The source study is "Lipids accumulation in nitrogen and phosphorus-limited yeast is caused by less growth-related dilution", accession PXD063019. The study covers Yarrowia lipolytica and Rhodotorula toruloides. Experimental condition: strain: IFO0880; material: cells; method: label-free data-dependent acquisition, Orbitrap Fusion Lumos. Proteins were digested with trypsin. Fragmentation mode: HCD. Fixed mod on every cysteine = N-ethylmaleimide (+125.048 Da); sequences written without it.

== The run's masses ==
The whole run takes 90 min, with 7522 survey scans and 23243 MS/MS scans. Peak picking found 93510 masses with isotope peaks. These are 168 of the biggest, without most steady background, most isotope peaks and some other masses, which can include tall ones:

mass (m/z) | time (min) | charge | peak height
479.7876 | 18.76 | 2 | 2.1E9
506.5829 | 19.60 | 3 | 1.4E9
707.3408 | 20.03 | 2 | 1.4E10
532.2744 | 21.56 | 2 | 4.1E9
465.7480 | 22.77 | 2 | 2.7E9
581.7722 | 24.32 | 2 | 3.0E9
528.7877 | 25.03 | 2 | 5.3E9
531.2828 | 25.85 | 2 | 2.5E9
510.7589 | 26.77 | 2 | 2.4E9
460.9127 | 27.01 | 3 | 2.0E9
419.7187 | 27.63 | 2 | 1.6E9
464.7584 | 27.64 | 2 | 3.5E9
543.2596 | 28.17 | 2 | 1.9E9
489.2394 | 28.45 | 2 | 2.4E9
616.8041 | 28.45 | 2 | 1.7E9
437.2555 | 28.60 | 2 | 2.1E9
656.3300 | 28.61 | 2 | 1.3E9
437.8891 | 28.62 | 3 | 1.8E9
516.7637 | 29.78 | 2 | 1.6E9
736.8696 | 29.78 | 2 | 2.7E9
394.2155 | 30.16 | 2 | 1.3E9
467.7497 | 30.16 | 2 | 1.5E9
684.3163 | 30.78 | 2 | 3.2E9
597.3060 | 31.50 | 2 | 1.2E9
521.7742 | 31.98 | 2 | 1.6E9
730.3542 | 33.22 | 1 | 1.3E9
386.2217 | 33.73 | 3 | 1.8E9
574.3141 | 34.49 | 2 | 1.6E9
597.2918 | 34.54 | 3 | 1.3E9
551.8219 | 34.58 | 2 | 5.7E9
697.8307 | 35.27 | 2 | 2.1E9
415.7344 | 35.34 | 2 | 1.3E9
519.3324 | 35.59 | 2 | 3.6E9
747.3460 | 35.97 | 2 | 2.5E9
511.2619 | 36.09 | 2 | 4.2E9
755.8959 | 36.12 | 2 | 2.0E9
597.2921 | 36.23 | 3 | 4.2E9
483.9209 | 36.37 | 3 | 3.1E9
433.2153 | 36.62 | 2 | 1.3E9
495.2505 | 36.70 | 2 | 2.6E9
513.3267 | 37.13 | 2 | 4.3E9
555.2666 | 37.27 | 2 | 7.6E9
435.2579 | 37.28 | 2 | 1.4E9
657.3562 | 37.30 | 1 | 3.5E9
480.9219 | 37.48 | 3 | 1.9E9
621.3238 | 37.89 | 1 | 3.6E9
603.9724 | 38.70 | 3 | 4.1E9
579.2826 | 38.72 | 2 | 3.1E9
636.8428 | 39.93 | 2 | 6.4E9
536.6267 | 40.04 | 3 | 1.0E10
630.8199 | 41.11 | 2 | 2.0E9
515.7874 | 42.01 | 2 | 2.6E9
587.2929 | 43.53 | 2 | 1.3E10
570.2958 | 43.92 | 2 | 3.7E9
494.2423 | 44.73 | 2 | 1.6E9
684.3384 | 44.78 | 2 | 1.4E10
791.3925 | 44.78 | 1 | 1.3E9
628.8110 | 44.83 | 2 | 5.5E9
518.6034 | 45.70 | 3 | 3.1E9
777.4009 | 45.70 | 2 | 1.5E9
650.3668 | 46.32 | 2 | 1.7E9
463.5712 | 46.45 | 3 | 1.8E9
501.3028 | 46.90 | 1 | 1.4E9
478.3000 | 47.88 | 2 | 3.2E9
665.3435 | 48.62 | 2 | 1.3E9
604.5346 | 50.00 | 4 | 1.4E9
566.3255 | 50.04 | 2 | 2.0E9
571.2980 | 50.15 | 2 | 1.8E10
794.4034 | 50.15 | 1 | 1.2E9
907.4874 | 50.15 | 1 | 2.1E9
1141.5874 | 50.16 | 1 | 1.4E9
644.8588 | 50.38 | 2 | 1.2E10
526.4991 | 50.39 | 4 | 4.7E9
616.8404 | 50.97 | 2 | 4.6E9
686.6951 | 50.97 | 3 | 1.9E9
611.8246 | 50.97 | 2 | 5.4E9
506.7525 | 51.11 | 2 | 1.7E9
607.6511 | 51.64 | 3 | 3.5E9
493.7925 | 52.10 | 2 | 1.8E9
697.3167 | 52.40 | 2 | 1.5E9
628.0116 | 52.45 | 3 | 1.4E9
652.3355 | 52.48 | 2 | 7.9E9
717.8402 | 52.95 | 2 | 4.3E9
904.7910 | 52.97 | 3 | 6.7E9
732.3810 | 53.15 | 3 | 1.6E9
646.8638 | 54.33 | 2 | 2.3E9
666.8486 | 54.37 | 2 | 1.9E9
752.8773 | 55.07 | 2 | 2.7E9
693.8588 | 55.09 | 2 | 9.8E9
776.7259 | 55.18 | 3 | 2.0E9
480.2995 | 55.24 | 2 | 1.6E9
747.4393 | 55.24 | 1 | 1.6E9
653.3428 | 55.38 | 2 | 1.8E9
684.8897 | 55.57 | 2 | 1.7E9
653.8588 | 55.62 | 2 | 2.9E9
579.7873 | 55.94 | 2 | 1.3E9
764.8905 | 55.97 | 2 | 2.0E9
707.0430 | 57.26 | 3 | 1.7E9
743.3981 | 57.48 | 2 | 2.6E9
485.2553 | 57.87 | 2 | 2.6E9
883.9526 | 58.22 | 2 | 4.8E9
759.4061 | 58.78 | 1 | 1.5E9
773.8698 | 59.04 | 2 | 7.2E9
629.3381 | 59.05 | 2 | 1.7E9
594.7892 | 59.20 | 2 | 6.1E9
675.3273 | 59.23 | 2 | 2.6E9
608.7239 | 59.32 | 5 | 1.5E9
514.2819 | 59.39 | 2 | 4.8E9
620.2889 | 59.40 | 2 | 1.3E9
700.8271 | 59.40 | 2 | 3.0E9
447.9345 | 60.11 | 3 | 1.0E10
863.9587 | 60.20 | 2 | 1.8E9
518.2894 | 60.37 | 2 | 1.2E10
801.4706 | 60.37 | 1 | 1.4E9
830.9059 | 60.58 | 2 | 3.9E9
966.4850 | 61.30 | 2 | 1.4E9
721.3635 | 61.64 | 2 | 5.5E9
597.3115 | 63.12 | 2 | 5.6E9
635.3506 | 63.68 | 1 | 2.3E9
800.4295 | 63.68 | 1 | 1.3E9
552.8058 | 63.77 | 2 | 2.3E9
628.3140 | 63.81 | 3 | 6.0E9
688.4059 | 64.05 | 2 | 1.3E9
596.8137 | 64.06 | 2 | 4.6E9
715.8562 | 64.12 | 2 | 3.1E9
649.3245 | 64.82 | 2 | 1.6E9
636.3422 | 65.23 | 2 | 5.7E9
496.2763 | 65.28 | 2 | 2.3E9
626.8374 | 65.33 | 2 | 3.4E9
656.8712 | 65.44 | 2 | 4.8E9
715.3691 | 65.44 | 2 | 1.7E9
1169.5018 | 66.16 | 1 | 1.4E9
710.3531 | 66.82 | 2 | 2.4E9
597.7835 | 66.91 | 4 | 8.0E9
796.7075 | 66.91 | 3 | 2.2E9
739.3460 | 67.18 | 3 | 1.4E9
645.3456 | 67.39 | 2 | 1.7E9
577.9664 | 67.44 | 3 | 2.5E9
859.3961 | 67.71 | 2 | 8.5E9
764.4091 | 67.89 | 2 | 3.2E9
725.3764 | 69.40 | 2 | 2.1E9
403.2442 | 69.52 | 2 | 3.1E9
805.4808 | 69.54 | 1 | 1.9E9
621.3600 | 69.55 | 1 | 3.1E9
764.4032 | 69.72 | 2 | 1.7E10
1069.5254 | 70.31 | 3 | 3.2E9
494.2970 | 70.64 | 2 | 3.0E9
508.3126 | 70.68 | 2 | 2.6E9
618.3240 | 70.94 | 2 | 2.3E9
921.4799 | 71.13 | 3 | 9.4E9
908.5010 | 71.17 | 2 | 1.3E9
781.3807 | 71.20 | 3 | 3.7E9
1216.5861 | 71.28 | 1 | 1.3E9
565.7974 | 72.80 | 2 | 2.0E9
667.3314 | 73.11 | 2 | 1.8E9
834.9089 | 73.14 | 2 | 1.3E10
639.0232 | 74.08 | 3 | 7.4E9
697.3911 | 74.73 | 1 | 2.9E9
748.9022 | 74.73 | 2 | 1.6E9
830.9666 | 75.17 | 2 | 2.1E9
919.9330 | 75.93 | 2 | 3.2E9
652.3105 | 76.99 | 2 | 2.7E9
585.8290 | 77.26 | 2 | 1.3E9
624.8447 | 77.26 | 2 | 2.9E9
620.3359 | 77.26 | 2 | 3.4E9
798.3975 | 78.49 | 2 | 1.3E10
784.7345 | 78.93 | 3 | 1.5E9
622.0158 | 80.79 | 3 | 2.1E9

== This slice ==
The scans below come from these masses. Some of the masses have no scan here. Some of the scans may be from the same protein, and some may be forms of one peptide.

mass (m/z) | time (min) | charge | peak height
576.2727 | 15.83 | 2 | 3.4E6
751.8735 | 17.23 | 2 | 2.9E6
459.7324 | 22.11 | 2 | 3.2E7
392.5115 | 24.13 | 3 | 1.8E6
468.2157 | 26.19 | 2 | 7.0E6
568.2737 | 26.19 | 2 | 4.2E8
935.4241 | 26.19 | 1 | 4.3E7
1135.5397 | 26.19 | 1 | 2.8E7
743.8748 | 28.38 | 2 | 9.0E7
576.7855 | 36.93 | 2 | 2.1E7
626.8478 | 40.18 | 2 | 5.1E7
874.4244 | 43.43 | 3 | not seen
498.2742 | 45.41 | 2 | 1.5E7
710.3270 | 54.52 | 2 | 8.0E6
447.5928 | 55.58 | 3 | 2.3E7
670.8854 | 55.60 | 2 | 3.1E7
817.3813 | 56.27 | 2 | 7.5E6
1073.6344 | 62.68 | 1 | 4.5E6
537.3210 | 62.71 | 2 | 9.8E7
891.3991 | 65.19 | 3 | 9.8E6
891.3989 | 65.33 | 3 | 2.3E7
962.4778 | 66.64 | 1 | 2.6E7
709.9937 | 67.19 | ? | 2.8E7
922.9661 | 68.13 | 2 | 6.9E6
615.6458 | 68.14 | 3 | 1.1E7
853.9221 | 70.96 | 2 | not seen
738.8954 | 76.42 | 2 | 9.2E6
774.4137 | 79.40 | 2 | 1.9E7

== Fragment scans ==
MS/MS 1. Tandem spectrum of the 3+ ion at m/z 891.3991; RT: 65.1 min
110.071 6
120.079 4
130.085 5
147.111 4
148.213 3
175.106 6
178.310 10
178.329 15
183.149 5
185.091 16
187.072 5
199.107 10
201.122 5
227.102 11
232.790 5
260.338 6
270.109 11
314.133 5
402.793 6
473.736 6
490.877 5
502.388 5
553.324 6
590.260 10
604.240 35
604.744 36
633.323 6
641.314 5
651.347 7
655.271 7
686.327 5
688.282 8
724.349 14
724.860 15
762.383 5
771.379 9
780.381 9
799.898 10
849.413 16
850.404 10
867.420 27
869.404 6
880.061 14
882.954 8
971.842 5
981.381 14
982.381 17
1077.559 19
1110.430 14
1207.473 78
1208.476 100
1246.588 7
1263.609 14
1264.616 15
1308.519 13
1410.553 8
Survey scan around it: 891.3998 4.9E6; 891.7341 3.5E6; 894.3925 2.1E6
Identified fragments: H immonium = 110.071, y1-NH3 = 130.085, y1 = 147.111, internal-SP = 185.091, internal-GE = 187.072, internal-TP = 199.107, a2 = 201.122, internal-PE = 227.102, internal-ESP = 314.133, b9-H2O^2+ = 473.736, y5 = 590.260, y9^2+ = 604.240, y9^2+ 13C = 604.744, b6 = 651.347, b14-H2O^2+ = 724.349, b7-H2O = 762.383, b7 = 780.381, b8-H2O = 849.413, b8 = 867.420, y7 = 981.381, y7 13C = 982.381, b10 = 1077.559, y8 = 1110.430, y9 = 1207.473, y9 13C = 1208.476, b12 = 1263.609, b12 13C = 1264.616, y10 = 1308.519
Putative peptide: EVTLHAESPLGETTPECYSCGAK (firm, 99%)

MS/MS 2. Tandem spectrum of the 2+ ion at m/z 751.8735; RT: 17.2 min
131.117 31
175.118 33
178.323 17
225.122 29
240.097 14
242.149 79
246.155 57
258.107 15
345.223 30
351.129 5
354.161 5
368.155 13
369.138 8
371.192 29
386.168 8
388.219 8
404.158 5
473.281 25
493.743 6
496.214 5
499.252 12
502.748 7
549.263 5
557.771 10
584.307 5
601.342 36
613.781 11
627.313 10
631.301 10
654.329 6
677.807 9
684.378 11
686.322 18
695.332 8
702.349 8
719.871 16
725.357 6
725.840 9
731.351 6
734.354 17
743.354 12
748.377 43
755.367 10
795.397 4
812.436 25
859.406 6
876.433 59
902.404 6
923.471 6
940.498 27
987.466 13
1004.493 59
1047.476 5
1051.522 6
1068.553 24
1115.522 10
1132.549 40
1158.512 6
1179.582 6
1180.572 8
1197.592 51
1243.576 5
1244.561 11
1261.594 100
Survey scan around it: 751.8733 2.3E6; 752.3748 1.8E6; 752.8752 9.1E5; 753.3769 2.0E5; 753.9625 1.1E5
Identified fragments: y1 = 175.118, b2-NH3 = 225.122, internal-QE-H2O = 240.097, b2 = 242.149, y2 = 246.155, internal-QE = 258.107, y3 = 345.223, b3-NH3 = 354.161, internal-QEQ-H2O = 368.155, b3 = 371.192, internal-QEQ = 386.168, internal-QQM[+15.9949] = 404.158, y4 = 473.281, b4 = 499.252, y8^2+ = 502.748, y5-NH3 = 584.307, y5 = 601.342, b5 = 627.313, y10^2+ = 631.301, y6-CH4SO = 684.378, y11-H2O^2+ = 686.322, y11^2+ = 695.332, precursor-CH4SO^2+ = 719.871, y6-NH3 = 731.351, precursor-NH3^2+ = 743.354, y6 = 748.377, b6 = 755.367, y7-CH4SO = 812.436, y7-NH3 = 859.406, y7 = 876.433, b7 = 902.404, y8-CH4SO = 940.498, y8-NH3 = 987.466, y8 = 1004.493, y9-CH4SO = 1068.553, y9-NH3 = 1115.522, y9 = 1132.549, b9 = 1158.512, y10-CH4SO = 1197.592, y10-H2O = 1243.576, y10-NH3 = 1244.561, y10 = 1261.594
Putative peptide: LQEQQQM[+15.9949]QQVAR (firm, 99%)

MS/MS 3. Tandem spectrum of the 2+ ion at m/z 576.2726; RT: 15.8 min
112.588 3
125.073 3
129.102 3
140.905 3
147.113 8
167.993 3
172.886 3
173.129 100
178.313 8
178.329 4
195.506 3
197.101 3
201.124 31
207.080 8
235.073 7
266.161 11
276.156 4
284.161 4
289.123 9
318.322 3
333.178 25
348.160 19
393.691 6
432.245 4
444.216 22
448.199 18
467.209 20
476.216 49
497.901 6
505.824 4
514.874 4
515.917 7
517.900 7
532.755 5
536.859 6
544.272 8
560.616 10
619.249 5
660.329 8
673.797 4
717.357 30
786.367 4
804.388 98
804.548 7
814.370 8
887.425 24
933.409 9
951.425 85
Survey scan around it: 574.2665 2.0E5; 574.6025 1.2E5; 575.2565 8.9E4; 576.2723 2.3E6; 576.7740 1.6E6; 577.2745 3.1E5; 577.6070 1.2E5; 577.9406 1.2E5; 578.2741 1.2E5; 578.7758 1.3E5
Identified fragments: y1-H2O = 129.102, y1 = 147.113, a2 = 173.129, b2 = 201.124, internal-M[+15.9949]S-CO = 207.080, internal-M[+15.9949]S = 235.073, y2 = 276.156, b3-CH4SO = 284.161, y3 = 333.178, b3 = 348.160, y8-H2O^2+ = 393.691, y4 = 432.245, y9-CH4SO^2+ = 444.216, y9-H2O^2+ = 467.209, y9^2+ = 476.216, y10^2+ = 532.755, precursor-CH4SO^2+ = 544.272, y6 = 660.329, y7 = 717.357, y8-H2O = 786.367, y8 = 804.388, y9-CH4SO = 887.425, y9-H2O = 933.409, y9 = 951.425
Putative peptide: SIM[+15.9949]SGNNVGEK (firm, 99%)

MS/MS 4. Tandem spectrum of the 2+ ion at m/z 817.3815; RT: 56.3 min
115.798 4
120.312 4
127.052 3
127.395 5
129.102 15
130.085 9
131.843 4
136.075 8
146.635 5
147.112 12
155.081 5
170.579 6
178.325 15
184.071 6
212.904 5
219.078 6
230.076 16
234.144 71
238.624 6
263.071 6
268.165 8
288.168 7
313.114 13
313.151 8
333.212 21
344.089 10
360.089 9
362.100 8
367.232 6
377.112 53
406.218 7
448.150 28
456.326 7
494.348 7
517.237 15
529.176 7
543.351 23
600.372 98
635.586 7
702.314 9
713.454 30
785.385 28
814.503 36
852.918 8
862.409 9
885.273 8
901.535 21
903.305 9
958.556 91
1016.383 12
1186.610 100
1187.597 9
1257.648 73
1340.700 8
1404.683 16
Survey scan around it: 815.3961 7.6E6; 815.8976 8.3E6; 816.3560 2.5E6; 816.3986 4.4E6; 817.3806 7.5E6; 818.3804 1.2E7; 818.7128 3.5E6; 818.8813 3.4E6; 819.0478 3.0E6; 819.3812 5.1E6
Identified fragments: y1-H2O = 129.102, y1-NH3 = 130.085, y1 = 147.112, internal-GP = 155.081, internal-M[+15.9949]A = 219.078, b2 = 230.076, y2 = 234.144, internal-DM[+15.9949] = 263.071, internal-IGP = 268.165, b3-CH4SO = 313.114, y3 = 333.212, b3-NH3 = 360.089, internal-GPLV = 367.232, b3 = 377.112, b4 = 448.150, y5 = 543.351, y6 = 600.372, y7 = 713.454, precursor-CH4SO^2+ = 785.385, y8 = 814.503, y9 = 901.535, b8-H2O = 903.305, y10 = 958.556, b9-H2O = 1016.383, y11 = 1186.610, y12 = 1257.648, y13 = 1404.683
Putative peptide: NDM[+15.9949]ACGSTIGPLVSK (firm, 99%)

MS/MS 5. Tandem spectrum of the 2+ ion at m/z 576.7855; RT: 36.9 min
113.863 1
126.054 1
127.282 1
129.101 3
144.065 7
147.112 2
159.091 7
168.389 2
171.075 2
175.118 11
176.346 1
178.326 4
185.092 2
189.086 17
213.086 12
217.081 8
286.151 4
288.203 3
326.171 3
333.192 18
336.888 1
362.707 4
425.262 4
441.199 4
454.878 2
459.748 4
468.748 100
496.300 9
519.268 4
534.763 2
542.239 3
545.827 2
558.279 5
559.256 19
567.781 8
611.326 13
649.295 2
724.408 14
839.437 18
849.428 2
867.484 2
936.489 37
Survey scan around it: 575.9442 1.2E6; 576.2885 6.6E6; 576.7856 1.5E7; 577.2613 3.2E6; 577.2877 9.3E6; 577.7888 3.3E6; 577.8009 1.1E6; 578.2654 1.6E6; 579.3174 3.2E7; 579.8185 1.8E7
Identified fragments: y1 = 175.118, internal-PD-CO = 185.092, a2 = 189.086, internal-PD = 213.086, b2 = 217.081, y2 = 288.203, internal-PDL = 326.171, y6^2+ = 362.707, y3 = 425.262, internal-PDLD = 441.199, y8-H2O^2+ = 459.748, y8^2+ = 468.748, y4 = 496.300, y9^2+ = 519.268, b5 = 542.239, precursor-H2O^2+ = 567.781, y5 = 611.326, internal-PDLDAH = 649.295, y6 = 724.408, y7 = 839.437, y8 = 936.489
Putative peptide: DTPDLDAHIR (firm, 99%)

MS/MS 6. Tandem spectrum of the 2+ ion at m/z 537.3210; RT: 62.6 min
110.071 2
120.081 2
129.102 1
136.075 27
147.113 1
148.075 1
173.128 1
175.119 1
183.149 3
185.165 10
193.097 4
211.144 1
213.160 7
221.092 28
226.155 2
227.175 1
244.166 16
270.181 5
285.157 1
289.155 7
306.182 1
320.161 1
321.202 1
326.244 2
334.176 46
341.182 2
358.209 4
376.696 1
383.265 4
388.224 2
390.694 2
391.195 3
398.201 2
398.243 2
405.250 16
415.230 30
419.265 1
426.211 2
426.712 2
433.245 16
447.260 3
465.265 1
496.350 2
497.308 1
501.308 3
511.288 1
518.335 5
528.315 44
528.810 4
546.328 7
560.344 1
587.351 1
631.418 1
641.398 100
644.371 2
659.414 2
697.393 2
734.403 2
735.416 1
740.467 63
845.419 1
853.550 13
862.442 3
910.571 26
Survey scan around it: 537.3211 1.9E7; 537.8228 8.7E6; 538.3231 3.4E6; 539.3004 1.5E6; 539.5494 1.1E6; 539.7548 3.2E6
Identified fragments: y1-H2O = 129.102, Y immonium = 136.075, y1 = 147.113, internal-LV-CO = 185.165, a2 = 193.097, internal-LV = 213.160, b2 = 221.092, y2-H2O = 226.155, internal-IL = 227.175, y2 = 244.166, internal-GLV = 270.181, internal-LGN = 285.157, a3 = 306.182, y6^2+ = 321.202, internal-LVI = 326.244, b3 = 334.176, y3-NH3 = 341.182, y3 = 358.209, internal-GLVI = 383.265, y4-NH3 = 398.201, internal-ILGN = 398.243, a4 = 405.250, y4 = 415.230, b4 = 433.245, y5-NH3 = 511.288, a5 = 518.335, y5 = 528.315, precursor-NH3^2+ = 528.810, b5 = 546.328, a6 = 631.418, y6 = 641.398, b6 = 659.414, y7 = 740.467, y8 = 853.550, y9 = 910.571
Putative peptide: YGLVILGNPK (firm, 99%)

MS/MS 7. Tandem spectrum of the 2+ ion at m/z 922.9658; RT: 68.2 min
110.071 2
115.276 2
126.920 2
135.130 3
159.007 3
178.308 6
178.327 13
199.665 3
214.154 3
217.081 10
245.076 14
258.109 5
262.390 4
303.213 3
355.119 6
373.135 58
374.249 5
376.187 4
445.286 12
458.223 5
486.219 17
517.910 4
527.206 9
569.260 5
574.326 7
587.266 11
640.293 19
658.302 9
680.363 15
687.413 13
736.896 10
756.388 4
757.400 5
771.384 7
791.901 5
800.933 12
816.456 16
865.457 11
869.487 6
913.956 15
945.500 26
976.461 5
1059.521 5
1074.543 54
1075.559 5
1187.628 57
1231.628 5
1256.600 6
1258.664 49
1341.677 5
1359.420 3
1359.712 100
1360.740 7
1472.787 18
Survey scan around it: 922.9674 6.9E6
Identified fragments: a2 = 217.081, b2 = 245.076, internal-EQ = 258.109, y2 = 303.213, b3-H2O = 355.119, b3 = 373.135, y3 = 374.249, y4 = 445.286, a4 = 458.223, b4 = 486.219, b5-H2O = 569.260, y5 = 574.326, b5 = 587.266, b6-H2O = 640.293, b6 = 658.302, y12^2+ = 680.363, y6 = 687.413, y13^2+ = 736.896, b7 = 771.384, y14^2+ = 800.933, y7 = 816.456, y15^2+ = 865.457, precursor-H2O^2+ = 913.956, y8 = 945.500, y9 = 1074.543, y10 = 1187.628, y11 = 1258.664, y12 = 1359.712, y13 = 1472.787
Putative peptide: DEQITALEEELEAARK (firm, 99%)

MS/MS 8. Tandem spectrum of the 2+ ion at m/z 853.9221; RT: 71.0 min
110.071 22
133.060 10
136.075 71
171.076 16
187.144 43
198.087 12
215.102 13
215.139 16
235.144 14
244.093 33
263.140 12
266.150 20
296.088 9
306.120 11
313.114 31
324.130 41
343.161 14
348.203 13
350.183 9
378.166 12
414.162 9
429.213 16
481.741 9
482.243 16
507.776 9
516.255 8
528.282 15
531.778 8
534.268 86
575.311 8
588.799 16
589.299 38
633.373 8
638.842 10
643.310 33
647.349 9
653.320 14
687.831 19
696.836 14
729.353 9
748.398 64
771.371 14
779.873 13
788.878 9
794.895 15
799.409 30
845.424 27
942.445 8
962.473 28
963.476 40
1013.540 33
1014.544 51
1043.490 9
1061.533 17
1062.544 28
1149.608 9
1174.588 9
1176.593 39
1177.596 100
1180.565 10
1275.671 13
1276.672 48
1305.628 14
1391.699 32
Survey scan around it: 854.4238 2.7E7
Identified fragments: nothing assigned
Putative peptide: unidentified

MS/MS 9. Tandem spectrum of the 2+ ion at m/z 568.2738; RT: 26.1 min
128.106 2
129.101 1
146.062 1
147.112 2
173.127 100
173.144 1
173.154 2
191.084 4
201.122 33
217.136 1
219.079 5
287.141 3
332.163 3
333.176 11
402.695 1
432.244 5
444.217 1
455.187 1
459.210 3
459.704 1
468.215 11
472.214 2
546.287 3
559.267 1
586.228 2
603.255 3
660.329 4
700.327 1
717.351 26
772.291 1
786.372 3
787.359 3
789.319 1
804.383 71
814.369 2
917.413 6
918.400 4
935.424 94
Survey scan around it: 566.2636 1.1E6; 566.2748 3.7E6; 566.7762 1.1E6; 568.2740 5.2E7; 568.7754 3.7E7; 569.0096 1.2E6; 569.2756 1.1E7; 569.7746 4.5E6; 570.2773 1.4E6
Relative to scan 3, the neutral mass is about 16.00 Da lighter. The peaks in common include that scan's b2, y1, y3, y4, y6, y7 and y8. Shifted by that mass, divided by the ion's charge: scan 3's b3 to 332.163, y9 to 935.424, y9^2+ to 468.215.
Identified fragments: y1-H2O = 129.101, y1 = 147.112, a2 = 173.127, internal-MS-CO = 191.084, b2 = 201.122, internal-MS = 219.079, b3 = 332.163, y3 = 333.176, y8^2+ = 402.695, y4 = 432.244, y9-H2O^2+ = 459.210, y9-NH3^2+ = 459.704, y9^2+ = 468.215, y5 = 546.287, precursor-H2O^2+ = 559.267, y6 = 660.329, y7-NH3 = 700.327, y7 = 717.351, y8-H2O = 786.372, y8-NH3 = 787.359, y8 = 804.383, y9-H2O = 917.413, y9-NH3 = 918.400, y9 = 935.424
Putative peptide: SIMSGNNVGEK (firm, 99%)

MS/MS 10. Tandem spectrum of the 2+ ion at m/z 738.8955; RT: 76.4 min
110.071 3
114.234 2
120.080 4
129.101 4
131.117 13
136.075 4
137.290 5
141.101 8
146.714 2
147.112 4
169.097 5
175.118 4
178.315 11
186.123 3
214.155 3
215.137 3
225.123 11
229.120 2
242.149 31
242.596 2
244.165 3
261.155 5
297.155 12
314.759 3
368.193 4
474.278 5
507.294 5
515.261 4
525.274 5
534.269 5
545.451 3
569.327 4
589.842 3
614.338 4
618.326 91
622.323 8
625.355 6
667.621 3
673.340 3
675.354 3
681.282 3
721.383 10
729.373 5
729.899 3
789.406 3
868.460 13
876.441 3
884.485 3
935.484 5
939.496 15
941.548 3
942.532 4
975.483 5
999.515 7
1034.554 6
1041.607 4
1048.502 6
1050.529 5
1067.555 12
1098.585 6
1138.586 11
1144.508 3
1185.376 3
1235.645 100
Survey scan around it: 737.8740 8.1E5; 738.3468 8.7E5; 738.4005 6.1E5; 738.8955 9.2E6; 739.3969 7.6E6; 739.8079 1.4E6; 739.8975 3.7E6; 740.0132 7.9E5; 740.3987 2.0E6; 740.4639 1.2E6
Identified fragments: F immonium = 120.080, y1-H2O = 129.101, internal-PA-CO = 141.101, y1 = 147.112, internal-PA = 169.097, a2 = 214.155, b2-NH3 = 225.123, b2 = 242.149, y2 = 261.155, internal-QPA = 297.155, internal-PAQA = 368.193, y4 = 507.294, internal-PAQAF = 515.261, y9-H2O^2+ = 525.274, y9^2+ = 534.269, y11^2+ = 618.326, y5 = 622.323, y12-H2O^2+ = 673.340, y6 = 721.383, precursor-H2O^2+ = 729.899, y7 = 868.460, y8 = 939.496, y9-NH3 = 1050.529, y9 = 1067.555, y10 = 1138.586, y11 = 1235.645
Putative peptide: LQPAQAFVDFVNK (firm, 99%)

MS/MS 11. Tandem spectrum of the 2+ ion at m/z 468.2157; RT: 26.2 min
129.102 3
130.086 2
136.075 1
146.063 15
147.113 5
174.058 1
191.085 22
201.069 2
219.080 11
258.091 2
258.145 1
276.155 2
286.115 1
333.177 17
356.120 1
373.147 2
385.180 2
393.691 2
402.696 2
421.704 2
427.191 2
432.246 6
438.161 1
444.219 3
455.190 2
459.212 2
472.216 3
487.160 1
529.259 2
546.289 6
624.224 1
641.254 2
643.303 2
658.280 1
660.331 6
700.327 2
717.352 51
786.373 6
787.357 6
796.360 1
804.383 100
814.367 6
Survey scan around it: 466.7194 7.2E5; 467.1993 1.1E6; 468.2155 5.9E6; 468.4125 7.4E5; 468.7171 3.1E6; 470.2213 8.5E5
Against scan 9, the neutral mass is about 200.12 Da lighter. The two peak together, so the shorter may have broken off the longer in the ion source. The peaks in common include that scan's y1, y3, y4, y5, y6, y7, y8 and y8^2+.
Identified fragments: y1-H2O = 129.102, y1-NH3 = 130.086, y1 = 147.113, a2 = 191.085, b2-H2O = 201.069, b2 = 219.080, b3-H2O = 258.091, y2-H2O = 258.145, y2 = 276.155, internal-GNN = 286.115, y3 = 333.177, internal-SGNN = 373.147, internal-GNNV = 385.180, y8-H2O^2+ = 393.691, y8^2+ = 402.696, y4 = 432.246, precursor-H2O^2+ = 459.212, b5-NH3 = 487.160, y5-NH3 = 529.259, y5 = 546.289, y6-NH3 = 643.303, y6 = 660.331, y7-NH3 = 700.327, y7 = 717.352, y8-H2O = 786.373, y8-NH3 = 787.357, y8 = 804.383
Putative peptide: MSGNNVGEK (firm, 99%)

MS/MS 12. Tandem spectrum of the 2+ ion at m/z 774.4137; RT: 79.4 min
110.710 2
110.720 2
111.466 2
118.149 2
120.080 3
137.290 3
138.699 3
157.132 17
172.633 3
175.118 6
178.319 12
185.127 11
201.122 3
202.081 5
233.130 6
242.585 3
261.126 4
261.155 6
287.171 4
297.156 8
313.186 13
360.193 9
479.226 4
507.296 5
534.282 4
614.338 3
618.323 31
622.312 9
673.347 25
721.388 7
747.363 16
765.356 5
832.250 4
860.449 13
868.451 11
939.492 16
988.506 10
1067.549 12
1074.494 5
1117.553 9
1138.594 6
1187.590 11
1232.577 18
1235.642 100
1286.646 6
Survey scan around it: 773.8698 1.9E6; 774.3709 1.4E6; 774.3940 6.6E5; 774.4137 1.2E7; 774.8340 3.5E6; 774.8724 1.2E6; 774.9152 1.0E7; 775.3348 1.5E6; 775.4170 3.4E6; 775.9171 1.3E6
Against scan 10, the neutral mass is about 71.04 Da heavier. Recurring here: scan 10's y6, y7, y8, y9, y9^2+, y10, y11 and y11^2+. Shifted by that mass: scan 10's b2 to 313.186 (b3 here).
Identified fragments: F immonium = 120.080, a2 = 157.132, b2 = 185.127, y2 = 261.155, internal-QPA = 297.156, b3 = 313.186, y4 = 507.296, y9^2+ = 534.282, y11^2+ = 618.323, y5 = 622.312, y12-H2O^2+ = 673.347, y6 = 721.388, y7 = 868.451, y8 = 939.492, y9 = 1067.549, y10 = 1138.594, y11 = 1235.642
Putative peptide: ALQPAQAFVDFVNK (firm, 99%)

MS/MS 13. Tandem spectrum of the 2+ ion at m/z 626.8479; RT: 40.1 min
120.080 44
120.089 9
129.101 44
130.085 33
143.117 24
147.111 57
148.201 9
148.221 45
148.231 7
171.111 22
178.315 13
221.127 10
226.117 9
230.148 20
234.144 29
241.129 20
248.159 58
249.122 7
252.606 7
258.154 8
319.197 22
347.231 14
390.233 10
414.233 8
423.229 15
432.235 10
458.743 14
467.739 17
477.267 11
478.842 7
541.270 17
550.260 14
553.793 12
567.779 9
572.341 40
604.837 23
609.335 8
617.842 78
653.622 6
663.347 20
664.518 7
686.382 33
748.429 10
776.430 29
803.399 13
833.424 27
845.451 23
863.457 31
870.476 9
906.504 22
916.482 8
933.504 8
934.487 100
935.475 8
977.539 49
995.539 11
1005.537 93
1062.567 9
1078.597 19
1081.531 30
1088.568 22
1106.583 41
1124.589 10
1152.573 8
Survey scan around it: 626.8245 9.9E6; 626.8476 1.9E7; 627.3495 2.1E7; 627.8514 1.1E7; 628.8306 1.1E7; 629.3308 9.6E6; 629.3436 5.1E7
Identified fragments: y1-H2O = 129.101, y1-NH3 = 130.085, y1 = 147.111, y2-H2O = 230.148, b2-NH3 = 241.129, y2 = 248.159, b2 = 258.154, y3 = 319.197, y4 = 390.233, b7-H2O^2+ = 423.229, b7^2+ = 432.235, b8-H2O^2+ = 458.743, y5 = 477.267, b4 = 550.260, b10^2+ = 553.793, y6-H2O = 572.341, precursor-H2O^2+ = 617.842, b5 = 663.347, a6 = 748.429, b6 = 776.430, b7-H2O = 845.451, b7 = 863.457, a8 = 906.504, b8-H2O = 916.482, b8 = 934.487, y9-H2O = 977.539, y9 = 995.539, b9 = 1005.537, b10-H2O = 1088.568, b10 = 1106.583
Putative peptide: TRYELLSAATK (firm, 99%)
Likely also present: VAFTM[+15.9949]NPQLSK, charge 2, m/z 626.32; its peaks: b2 = 171.111, y2 = 234.144, y3 = 347.231, y6 = 686.382, y9 = 1081.531, y10 = 1152.573

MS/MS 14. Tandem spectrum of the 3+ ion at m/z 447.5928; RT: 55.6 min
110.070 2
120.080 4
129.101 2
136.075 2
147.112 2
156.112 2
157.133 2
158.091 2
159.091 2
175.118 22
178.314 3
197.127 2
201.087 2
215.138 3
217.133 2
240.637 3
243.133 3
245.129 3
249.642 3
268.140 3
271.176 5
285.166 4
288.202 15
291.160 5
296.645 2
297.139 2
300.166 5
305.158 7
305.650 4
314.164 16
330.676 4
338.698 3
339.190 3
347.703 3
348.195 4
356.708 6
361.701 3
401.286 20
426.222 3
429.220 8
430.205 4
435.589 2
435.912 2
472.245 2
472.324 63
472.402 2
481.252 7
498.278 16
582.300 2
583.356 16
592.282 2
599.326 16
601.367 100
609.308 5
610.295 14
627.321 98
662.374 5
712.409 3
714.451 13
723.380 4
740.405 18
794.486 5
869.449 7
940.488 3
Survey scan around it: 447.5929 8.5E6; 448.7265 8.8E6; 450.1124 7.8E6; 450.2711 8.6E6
Identified fragments: y1-NH3 = 158.091, y1 = 175.118, internal-EA = 201.087, internal-EL-CO = 215.138, b4-H2O^2+ = 240.637, internal-EL = 243.133, b4^2+ = 249.642, b2-NH3 = 268.140, y2-NH3 = 271.176, b2 = 285.166, y2 = 288.202, b5-H2O^2+ = 305.158, b5-NH3^2+ = 305.650, b5^2+ = 314.164, b6-H2O^2+ = 361.701, y3 = 401.286, b7-H2O^2+ = 426.222, y4 = 472.324, b4-NH3 = 481.252, b4 = 498.278, y5-H2O = 583.356, a5 = 599.326, y5 = 601.367, b5-H2O = 609.308, b5-NH3 = 610.295, b5 = 627.321, a6 = 712.409, y6 = 714.451, b6-NH3 = 723.380, b6 = 740.405, b7 = 869.449, b8 = 940.488
Putative peptide: QRVNELEALIR (firm, 99%)

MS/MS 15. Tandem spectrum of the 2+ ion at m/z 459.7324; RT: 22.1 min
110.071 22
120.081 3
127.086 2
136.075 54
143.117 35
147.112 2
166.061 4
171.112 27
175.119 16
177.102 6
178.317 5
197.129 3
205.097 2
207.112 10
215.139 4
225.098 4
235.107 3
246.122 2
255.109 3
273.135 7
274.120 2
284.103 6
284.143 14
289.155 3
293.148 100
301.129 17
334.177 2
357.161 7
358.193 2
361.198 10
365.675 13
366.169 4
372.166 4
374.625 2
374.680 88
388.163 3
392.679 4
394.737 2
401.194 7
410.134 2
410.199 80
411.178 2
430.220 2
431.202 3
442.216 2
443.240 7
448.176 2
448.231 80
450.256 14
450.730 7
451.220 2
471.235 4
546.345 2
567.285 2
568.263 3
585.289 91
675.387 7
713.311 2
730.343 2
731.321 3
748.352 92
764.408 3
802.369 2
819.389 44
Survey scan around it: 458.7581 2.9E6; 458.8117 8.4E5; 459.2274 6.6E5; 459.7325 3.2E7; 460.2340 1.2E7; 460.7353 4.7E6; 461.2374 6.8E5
Identified fragments: H immonium = 110.071, Y immonium = 136.075, a2 = 143.117, b2 = 171.112, y1 = 175.119, internal-AY-CO = 207.112, internal-HS = 225.098, internal-AY = 235.107, internal-SW-CO = 246.122, internal-YH-CO = 273.135, internal-SW = 274.120, y4-H2O^2+ = 284.143, y4^2+ = 293.148, internal-YH = 301.129, b3 = 334.177, y2 = 361.198, y5-H2O^2+ = 365.675, y5-NH3^2+ = 366.169, internal-AYH = 372.166, y5^2+ = 374.680, internal-YHS = 388.163, y6-H2O^2+ = 401.194, y6^2+ = 410.199, internal-HSW = 411.178, y3-H2O = 430.220, y3-NH3 = 431.202, a4 = 443.240, y3 = 448.231, precursor-H2O^2+ = 450.730, precursor-NH3^2+ = 451.220, b4 = 471.235, y4-NH3 = 568.263, y4 = 585.289, y5-H2O = 730.343, y5-NH3 = 731.321, y5 = 748.352, y6-NH3 = 802.369, y6 = 819.389
Putative peptide: VAYHSWR (firm, 99%)

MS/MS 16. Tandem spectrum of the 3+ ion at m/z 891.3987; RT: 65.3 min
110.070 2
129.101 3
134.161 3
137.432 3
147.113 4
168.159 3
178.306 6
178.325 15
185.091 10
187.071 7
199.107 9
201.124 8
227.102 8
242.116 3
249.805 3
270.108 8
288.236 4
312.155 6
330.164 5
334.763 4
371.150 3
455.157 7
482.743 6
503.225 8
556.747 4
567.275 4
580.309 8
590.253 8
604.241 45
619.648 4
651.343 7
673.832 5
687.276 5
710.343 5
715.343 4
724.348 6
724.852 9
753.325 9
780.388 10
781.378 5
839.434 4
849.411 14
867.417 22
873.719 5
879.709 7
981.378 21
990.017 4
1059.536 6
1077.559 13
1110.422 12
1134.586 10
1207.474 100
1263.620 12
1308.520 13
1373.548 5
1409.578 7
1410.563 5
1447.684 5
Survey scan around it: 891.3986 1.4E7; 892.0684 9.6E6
Same precursor as scan 1 and at about the same time. The peaks in common include scan 1's b12, y1, y5, y7, y8, y9, y9^2+ and y10.
Identified fragments: H immonium = 110.070, y1-H2O = 129.101, y1 = 147.113, internal-SP = 185.091, internal-GE = 187.071, internal-TP = 199.107, a2 = 201.124, internal-PE = 227.102, b3-H2O = 312.155, b3 = 330.164, internal-PEC = 455.157, b9^2+ = 482.743, y4 = 503.225, b5 = 580.309, y5 = 590.253, y9^2+ = 604.241, b6 = 651.343, b13-H2O^2+ = 673.832, b14-H2O^2+ = 724.348, b14-H2O^2+ 13C = 724.852, y6 = 753.325, b7 = 780.388, b8-H2O = 849.411, b8 = 867.417, y7 = 981.378, b10-H2O = 1059.536, b10 = 1077.559, y8 = 1110.422, b11 = 1134.586, y9 = 1207.474, b12 = 1263.620, y10 = 1308.520, y11 = 1409.578, b14-H2O = 1447.684
Putative peptide: EVTLHAESPLGETTPECYSCGAK (firm, 99%)

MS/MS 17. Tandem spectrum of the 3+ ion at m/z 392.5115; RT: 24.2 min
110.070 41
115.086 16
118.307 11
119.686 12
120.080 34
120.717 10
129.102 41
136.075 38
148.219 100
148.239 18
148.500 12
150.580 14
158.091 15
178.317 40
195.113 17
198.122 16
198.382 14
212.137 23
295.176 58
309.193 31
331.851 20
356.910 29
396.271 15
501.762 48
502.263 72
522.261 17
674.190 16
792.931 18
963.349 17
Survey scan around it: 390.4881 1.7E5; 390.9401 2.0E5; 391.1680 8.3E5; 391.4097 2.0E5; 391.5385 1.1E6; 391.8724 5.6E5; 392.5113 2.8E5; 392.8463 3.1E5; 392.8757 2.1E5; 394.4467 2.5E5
Identified fragments: nothing assigned
Putative peptide: unassigned

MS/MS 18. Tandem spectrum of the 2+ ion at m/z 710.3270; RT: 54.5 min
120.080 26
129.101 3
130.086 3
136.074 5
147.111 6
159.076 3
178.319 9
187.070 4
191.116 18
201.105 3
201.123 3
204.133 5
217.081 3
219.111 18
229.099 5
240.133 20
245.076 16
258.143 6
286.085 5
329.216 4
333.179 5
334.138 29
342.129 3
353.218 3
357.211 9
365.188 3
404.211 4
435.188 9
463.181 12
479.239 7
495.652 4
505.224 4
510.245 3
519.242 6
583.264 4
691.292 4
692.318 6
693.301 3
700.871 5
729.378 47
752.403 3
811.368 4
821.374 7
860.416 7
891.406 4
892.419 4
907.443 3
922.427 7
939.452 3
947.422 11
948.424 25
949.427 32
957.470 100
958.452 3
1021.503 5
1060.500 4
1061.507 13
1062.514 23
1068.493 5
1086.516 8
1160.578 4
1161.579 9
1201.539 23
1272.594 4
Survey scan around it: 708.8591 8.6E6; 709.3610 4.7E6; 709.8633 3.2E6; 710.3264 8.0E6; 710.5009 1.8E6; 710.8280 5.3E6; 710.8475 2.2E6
Identified fragments: F immonium = 120.080, y1-H2O = 129.101, y1-NH3 = 130.086, y1 = 147.111, internal-AD = 187.070, a2 = 191.116, b2-H2O = 201.105, internal-DE-CO = 217.081, b2 = 219.111, internal-PM = 229.099, internal-DE = 245.076, y3 = 333.179, b3 = 334.138, internal-DEP = 342.129, y7^2+ = 365.188, y4 = 404.211, a4 = 435.188, b4 = 463.181, y9^2+ = 479.239, y5 = 519.242, y7 = 729.378, y8 = 860.416, y9-H2O = 939.452, y9 = 957.470, y10-H2O = 1068.493, y10 = 1086.516, y11 = 1201.539, y12 = 1272.594
Putative peptide: FADEPMPLDAADK (firm, 99%)
Likely also present: ASVVLGAQWGDEGK, charge 2, m/z 708.86; its peaks: b2 = 159.076, y2 = 204.133, b3 = 258.143, b4 = 357.211, y5 = 505.224, y9 = 947.422, y10 = 1060.500

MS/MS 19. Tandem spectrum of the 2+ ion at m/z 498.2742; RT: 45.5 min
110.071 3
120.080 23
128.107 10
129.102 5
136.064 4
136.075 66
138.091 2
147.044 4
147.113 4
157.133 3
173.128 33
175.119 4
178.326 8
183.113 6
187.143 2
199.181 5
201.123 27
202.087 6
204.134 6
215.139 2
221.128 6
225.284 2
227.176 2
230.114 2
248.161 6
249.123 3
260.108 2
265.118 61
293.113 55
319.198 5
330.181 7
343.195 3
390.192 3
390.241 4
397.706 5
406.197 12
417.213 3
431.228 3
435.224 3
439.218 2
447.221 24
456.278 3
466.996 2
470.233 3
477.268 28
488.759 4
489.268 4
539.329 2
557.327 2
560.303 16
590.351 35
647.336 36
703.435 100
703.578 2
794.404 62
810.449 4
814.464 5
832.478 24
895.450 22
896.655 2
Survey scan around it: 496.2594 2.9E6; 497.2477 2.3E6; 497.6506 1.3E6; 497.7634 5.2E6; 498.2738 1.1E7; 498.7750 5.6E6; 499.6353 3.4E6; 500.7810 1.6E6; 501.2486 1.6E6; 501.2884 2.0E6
Against scan 13, this peptide measures about 257.15 Da lighter. Shared peaks include scan 13's y1, y2, y3 and y5. Shifted by that mass: that scan's b4 to 293.113 (b2 here), b5 to 406.197 (b3 here).
Identified fragments: y1-H2O = 129.102, Y immonium = 136.075, y1 = 147.113, internal-LL-CO = 199.181, internal-LL = 227.176, internal-SAA = 230.114, y2 = 248.161, a2 = 265.118, b2 = 293.113, y3 = 319.198, internal-LSAA = 343.195, b3 = 406.197, y5 = 477.268, precursor-H2O^2+ = 489.268, y6 = 590.351, y7 = 703.435, y8-H2O = 814.464, y8 = 832.478
Putative peptide: YELLSAATK (firm, 99%)
Likely also present: VTFSIGGEGK, charge 2, m/z 497.76; its peaks: b2 = 201.123, y2 = 204.134, b4 = 435.224, y5 = 447.221, y6 = 560.303, y7 = 647.336, y8 = 794.404, y9 = 895.450

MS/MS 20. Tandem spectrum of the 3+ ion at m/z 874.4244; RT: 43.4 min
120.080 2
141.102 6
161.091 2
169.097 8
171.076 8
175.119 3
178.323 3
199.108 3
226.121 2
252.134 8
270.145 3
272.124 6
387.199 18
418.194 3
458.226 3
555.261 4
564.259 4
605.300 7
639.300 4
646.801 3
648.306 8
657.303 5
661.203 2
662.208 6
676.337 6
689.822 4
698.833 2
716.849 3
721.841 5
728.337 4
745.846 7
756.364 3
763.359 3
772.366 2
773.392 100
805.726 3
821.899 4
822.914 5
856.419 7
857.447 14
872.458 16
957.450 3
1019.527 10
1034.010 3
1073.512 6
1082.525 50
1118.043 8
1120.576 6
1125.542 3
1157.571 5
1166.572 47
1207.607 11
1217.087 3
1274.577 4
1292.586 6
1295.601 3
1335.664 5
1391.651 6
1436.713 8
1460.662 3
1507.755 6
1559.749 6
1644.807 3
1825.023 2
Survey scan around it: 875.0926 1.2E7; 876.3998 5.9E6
Identified fragments: F immonium = 120.080, internal-PA-CO = 141.102, a2 = 161.091, internal-PA = 169.097, b2-H2O = 171.076, y1 = 175.119, internal-TP = 199.108, internal-TPA-H2O = 252.134, internal-TPA = 270.145, b3-H2O = 272.124, y8^2+ = 387.199, internal-TQST = 418.194, b5 = 458.226, y6 = 605.300, internal-PTASYH = 657.303, y7 = 676.337, b14-H2O^2+ = 698.833, y8-NH3 = 756.364, y8 = 773.392, y16^2+ = 822.914, y9 = 872.458, y10 = 1019.527, y21-H2O^2+ = 1073.512, y21^2+ = 1082.525, y22^2+ = 1118.043, y11 = 1120.576, y23-H2O^2+ = 1157.571, y23^2+ = 1166.572, y12 = 1207.607, y24^2+ = 1217.087, y13 = 1335.664, y14 = 1436.713, y15 = 1507.755, y16 = 1644.807
Putative peptide: TSTPAPTASYHATQSTFVPASAQSGR (firm, 99%)

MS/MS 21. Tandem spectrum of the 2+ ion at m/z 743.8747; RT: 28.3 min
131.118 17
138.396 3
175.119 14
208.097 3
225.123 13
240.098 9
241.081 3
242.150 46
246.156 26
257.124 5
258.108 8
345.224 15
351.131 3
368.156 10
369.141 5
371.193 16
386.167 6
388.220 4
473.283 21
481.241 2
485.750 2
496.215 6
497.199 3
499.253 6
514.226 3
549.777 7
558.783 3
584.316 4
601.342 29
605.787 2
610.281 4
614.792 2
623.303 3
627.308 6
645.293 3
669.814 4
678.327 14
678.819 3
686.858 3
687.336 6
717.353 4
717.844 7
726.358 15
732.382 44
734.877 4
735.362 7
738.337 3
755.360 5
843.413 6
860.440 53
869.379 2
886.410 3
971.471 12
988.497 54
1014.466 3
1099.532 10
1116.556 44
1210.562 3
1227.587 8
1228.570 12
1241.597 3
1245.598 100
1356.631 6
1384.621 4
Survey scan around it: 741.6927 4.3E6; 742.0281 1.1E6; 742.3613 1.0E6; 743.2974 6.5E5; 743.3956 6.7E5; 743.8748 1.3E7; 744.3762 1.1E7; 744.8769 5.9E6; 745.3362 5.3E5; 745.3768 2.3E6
Relative to scan 2, the neutral mass is about 16.00 Da lighter. The peaks in common include scan 2's b3, b4, b5, y1, y2, y3, y4 and y5. Moved by the same mass: scan 2's b7 to 886.410, y6 to 732.382, y7 to 860.440, y8 to 988.497, y9 to 1116.556.
Identified fragments: y1 = 175.119, b2-NH3 = 225.123, internal-QE-H2O = 240.098, b2 = 242.150, y2 = 246.156, internal-QQ = 257.124, internal-QE = 258.108, y3 = 345.224, internal-QEQ-H2O = 368.156, b3 = 371.193, internal-QEQ = 386.167, y4 = 473.283, b4-H2O = 481.241, b4 = 499.253, internal-QEQQ = 514.226, y9^2+ = 558.783, y5-NH3 = 584.316, y5 = 601.342, b5-NH3 = 610.281, y10-NH3^2+ = 614.792, y10^2+ = 623.303, b5 = 627.308, y11-H2O^2+ = 678.327, y11-NH3^2+ = 678.819, y11^2+ = 687.336, y6 = 732.382, precursor-H2O^2+ = 734.877, precursor-NH3^2+ = 735.362, b6-NH3 = 738.337, y7-NH3 = 843.413, y7 = 860.440, b7-NH3 = 869.379, b7 = 886.410, y8-NH3 = 971.471, y8 = 988.497, b8 = 1014.466, y9-NH3 = 1099.532, y9 = 1116.556, y10-H2O = 1227.587, y10-NH3 = 1228.570, b10 = 1241.597, y10 = 1245.598, y11-NH3 = 1356.631
Putative peptide: LQEQQQMQQVAR (firm, 99%)

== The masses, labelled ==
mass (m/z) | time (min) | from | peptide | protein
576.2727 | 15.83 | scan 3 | SIM[+15.9949]SGNNVGEK | Large ribosomal subunit protein bL28m (A0A0K3C661)
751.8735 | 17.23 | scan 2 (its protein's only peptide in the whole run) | LQEQQQM[+15.9949]QQVAR | Uncharacterized protein (A0A0K3CTU0) (rests on one peptide)
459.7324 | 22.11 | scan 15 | VAYHSWR | Acyltransferase ChoActase/COT/CPT (A0A0K3CIB6)
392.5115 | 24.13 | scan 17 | unassigned | -
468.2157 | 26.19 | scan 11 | MSGNNVGEK | Large ribosomal subunit protein bL28m (A0A0K3C661)
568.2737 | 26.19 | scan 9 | SIMSGNNVGEK | Large ribosomal subunit protein bL28m (A0A0K3C661)
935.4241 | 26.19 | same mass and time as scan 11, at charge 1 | MSGNNVGEK | Large ribosomal subunit protein bL28m (A0A0K3C661)
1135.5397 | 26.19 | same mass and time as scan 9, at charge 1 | SIMSGNNVGEK | Large ribosomal subunit protein bL28m (A0A0K3C661)
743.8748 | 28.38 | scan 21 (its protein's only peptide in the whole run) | LQEQQQMQQVAR | Uncharacterized protein (A0A0K3CTU0) (rests on one peptide)
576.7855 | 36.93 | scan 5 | DTPDLDAHIR | Acyltransferase ChoActase/COT/CPT (A0A0K3CIB6)
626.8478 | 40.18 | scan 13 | TRYELLSAATK | Acyltransferase ChoActase/COT/CPT (A0A0K3CIB6)
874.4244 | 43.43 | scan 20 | TSTPAPTASYHATQSTFVPASAQSGR | FGENESH: predicted gene_16.127 protein (A0A0K3CRV6)
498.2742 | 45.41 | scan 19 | YELLSAATK | Acyltransferase ChoActase/COT/CPT (A0A0K3CIB6)
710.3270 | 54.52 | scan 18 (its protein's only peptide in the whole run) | FADEPMPLDAADK | BY PROTMAP: gi|472586742|gb|EMS24261.1| DUF803 domain membrane protein [Rhodosporidium toruloides NP11] gi|647398156|emb|CDR41783.1| RHTO0S06e06216g1_1 [Rhodosporidium toruloides] (A0A0K3C8Q5) (rests on one peptide)
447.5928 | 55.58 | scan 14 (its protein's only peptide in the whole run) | QRVNELEALIR | Kinetochore protein Sos7 coiled-coil domain-containing protein (A0A2T0ADI6) (rests on one peptide)
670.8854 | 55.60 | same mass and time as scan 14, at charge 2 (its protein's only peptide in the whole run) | QRVNELEALIR | Kinetochore protein Sos7 coiled-coil domain-containing protein (A0A2T0ADI6) (rests on one peptide)
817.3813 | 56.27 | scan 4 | NDM[+15.9949]ACGSTIGPLVSK | aspartyl aminopeptidase (A0A0K3CL40)
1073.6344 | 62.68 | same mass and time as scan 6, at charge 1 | YGLVILGNPK | BY PROTMAP: gi|342320526|gb|EGU12466.1| ATP dependent helicase [Rhodotorula glutinis ATCC 204091] (A0A0K3CH32)
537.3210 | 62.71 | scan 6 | YGLVILGNPK | BY PROTMAP: gi|342320526|gb|EGU12466.1| ATP dependent helicase [Rhodotorula glutinis ATCC 204091] (A0A0K3CH32)
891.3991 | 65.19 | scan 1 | EVTLHAESPLGETTPECYSCGAK | BY PROTMAP: gi|342320526|gb|EGU12466.1| ATP dependent helicase [Rhodotorula glutinis ATCC 204091] (A0A0K3CH32)
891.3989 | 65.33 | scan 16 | EVTLHAESPLGETTPECYSCGAK | BY PROTMAP: gi|342320526|gb|EGU12466.1| ATP dependent helicase [Rhodotorula glutinis ATCC 204091] (A0A0K3CH32)
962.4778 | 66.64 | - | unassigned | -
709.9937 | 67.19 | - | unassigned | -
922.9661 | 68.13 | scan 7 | DEQITALEEELEAARK | FGENESH: predicted gene_16.127 protein (A0A0K3CRV6)
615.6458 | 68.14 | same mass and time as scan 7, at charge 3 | DEQITALEEELEAARK | FGENESH: predicted gene_16.127 protein (A0A0K3CRV6)
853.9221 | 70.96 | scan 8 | unassigned | -
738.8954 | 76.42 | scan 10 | LQPAQAFVDFVNK | aspartyl aminopeptidase (A0A0K3CL40)
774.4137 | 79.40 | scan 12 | ALQPAQAFVDFVNK | aspartyl aminopeptidase (A0A0K3CL40)

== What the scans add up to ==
- Scans 1, 6 and 16: 2 peptides of BY PROTMAP: gi|342320526|gb|EGU12466.1| ATP dependent helicase [Rhodotorula glutinis ATCC 204091] (FGENESH: predicted gene_7.148, A0A0K3CH32). These scans cover residues 158-180 and 861-870 of its 1086 residues.
- Scans 3, 9 and 11: 2 peptides of Large ribosomal subunit protein bL28m (FGENESH: predicted gene_2.199, A0A0K3C661). These scans cover residues 30-40 of its 152 residues.
- Scans 4, 10 and 12: 3 peptides of aspartyl aminopeptidase (FGENESH: predicted gene_9.382, A0A0K3CL40). These scans cover residues 9-22 and 430-444 of its 496 residues.
- Scans 5, 13, 15 and 19: 4 peptides of Acyltransferase ChoActase/COT/CPT (FGENESH: predicted gene_8.83, A0A0K3CIB6). These scans cover residues 152-158, 369-378 and 562-572 of its 704 residues.
- Scans 7 and 20: 2 peptides of FGENESH: predicted gene_16.127 protein (FGENESH: predicted gene_16.127, A0A0K3CRV6). These scans cover residues 79-104 and 917-932 of its 1482 residues.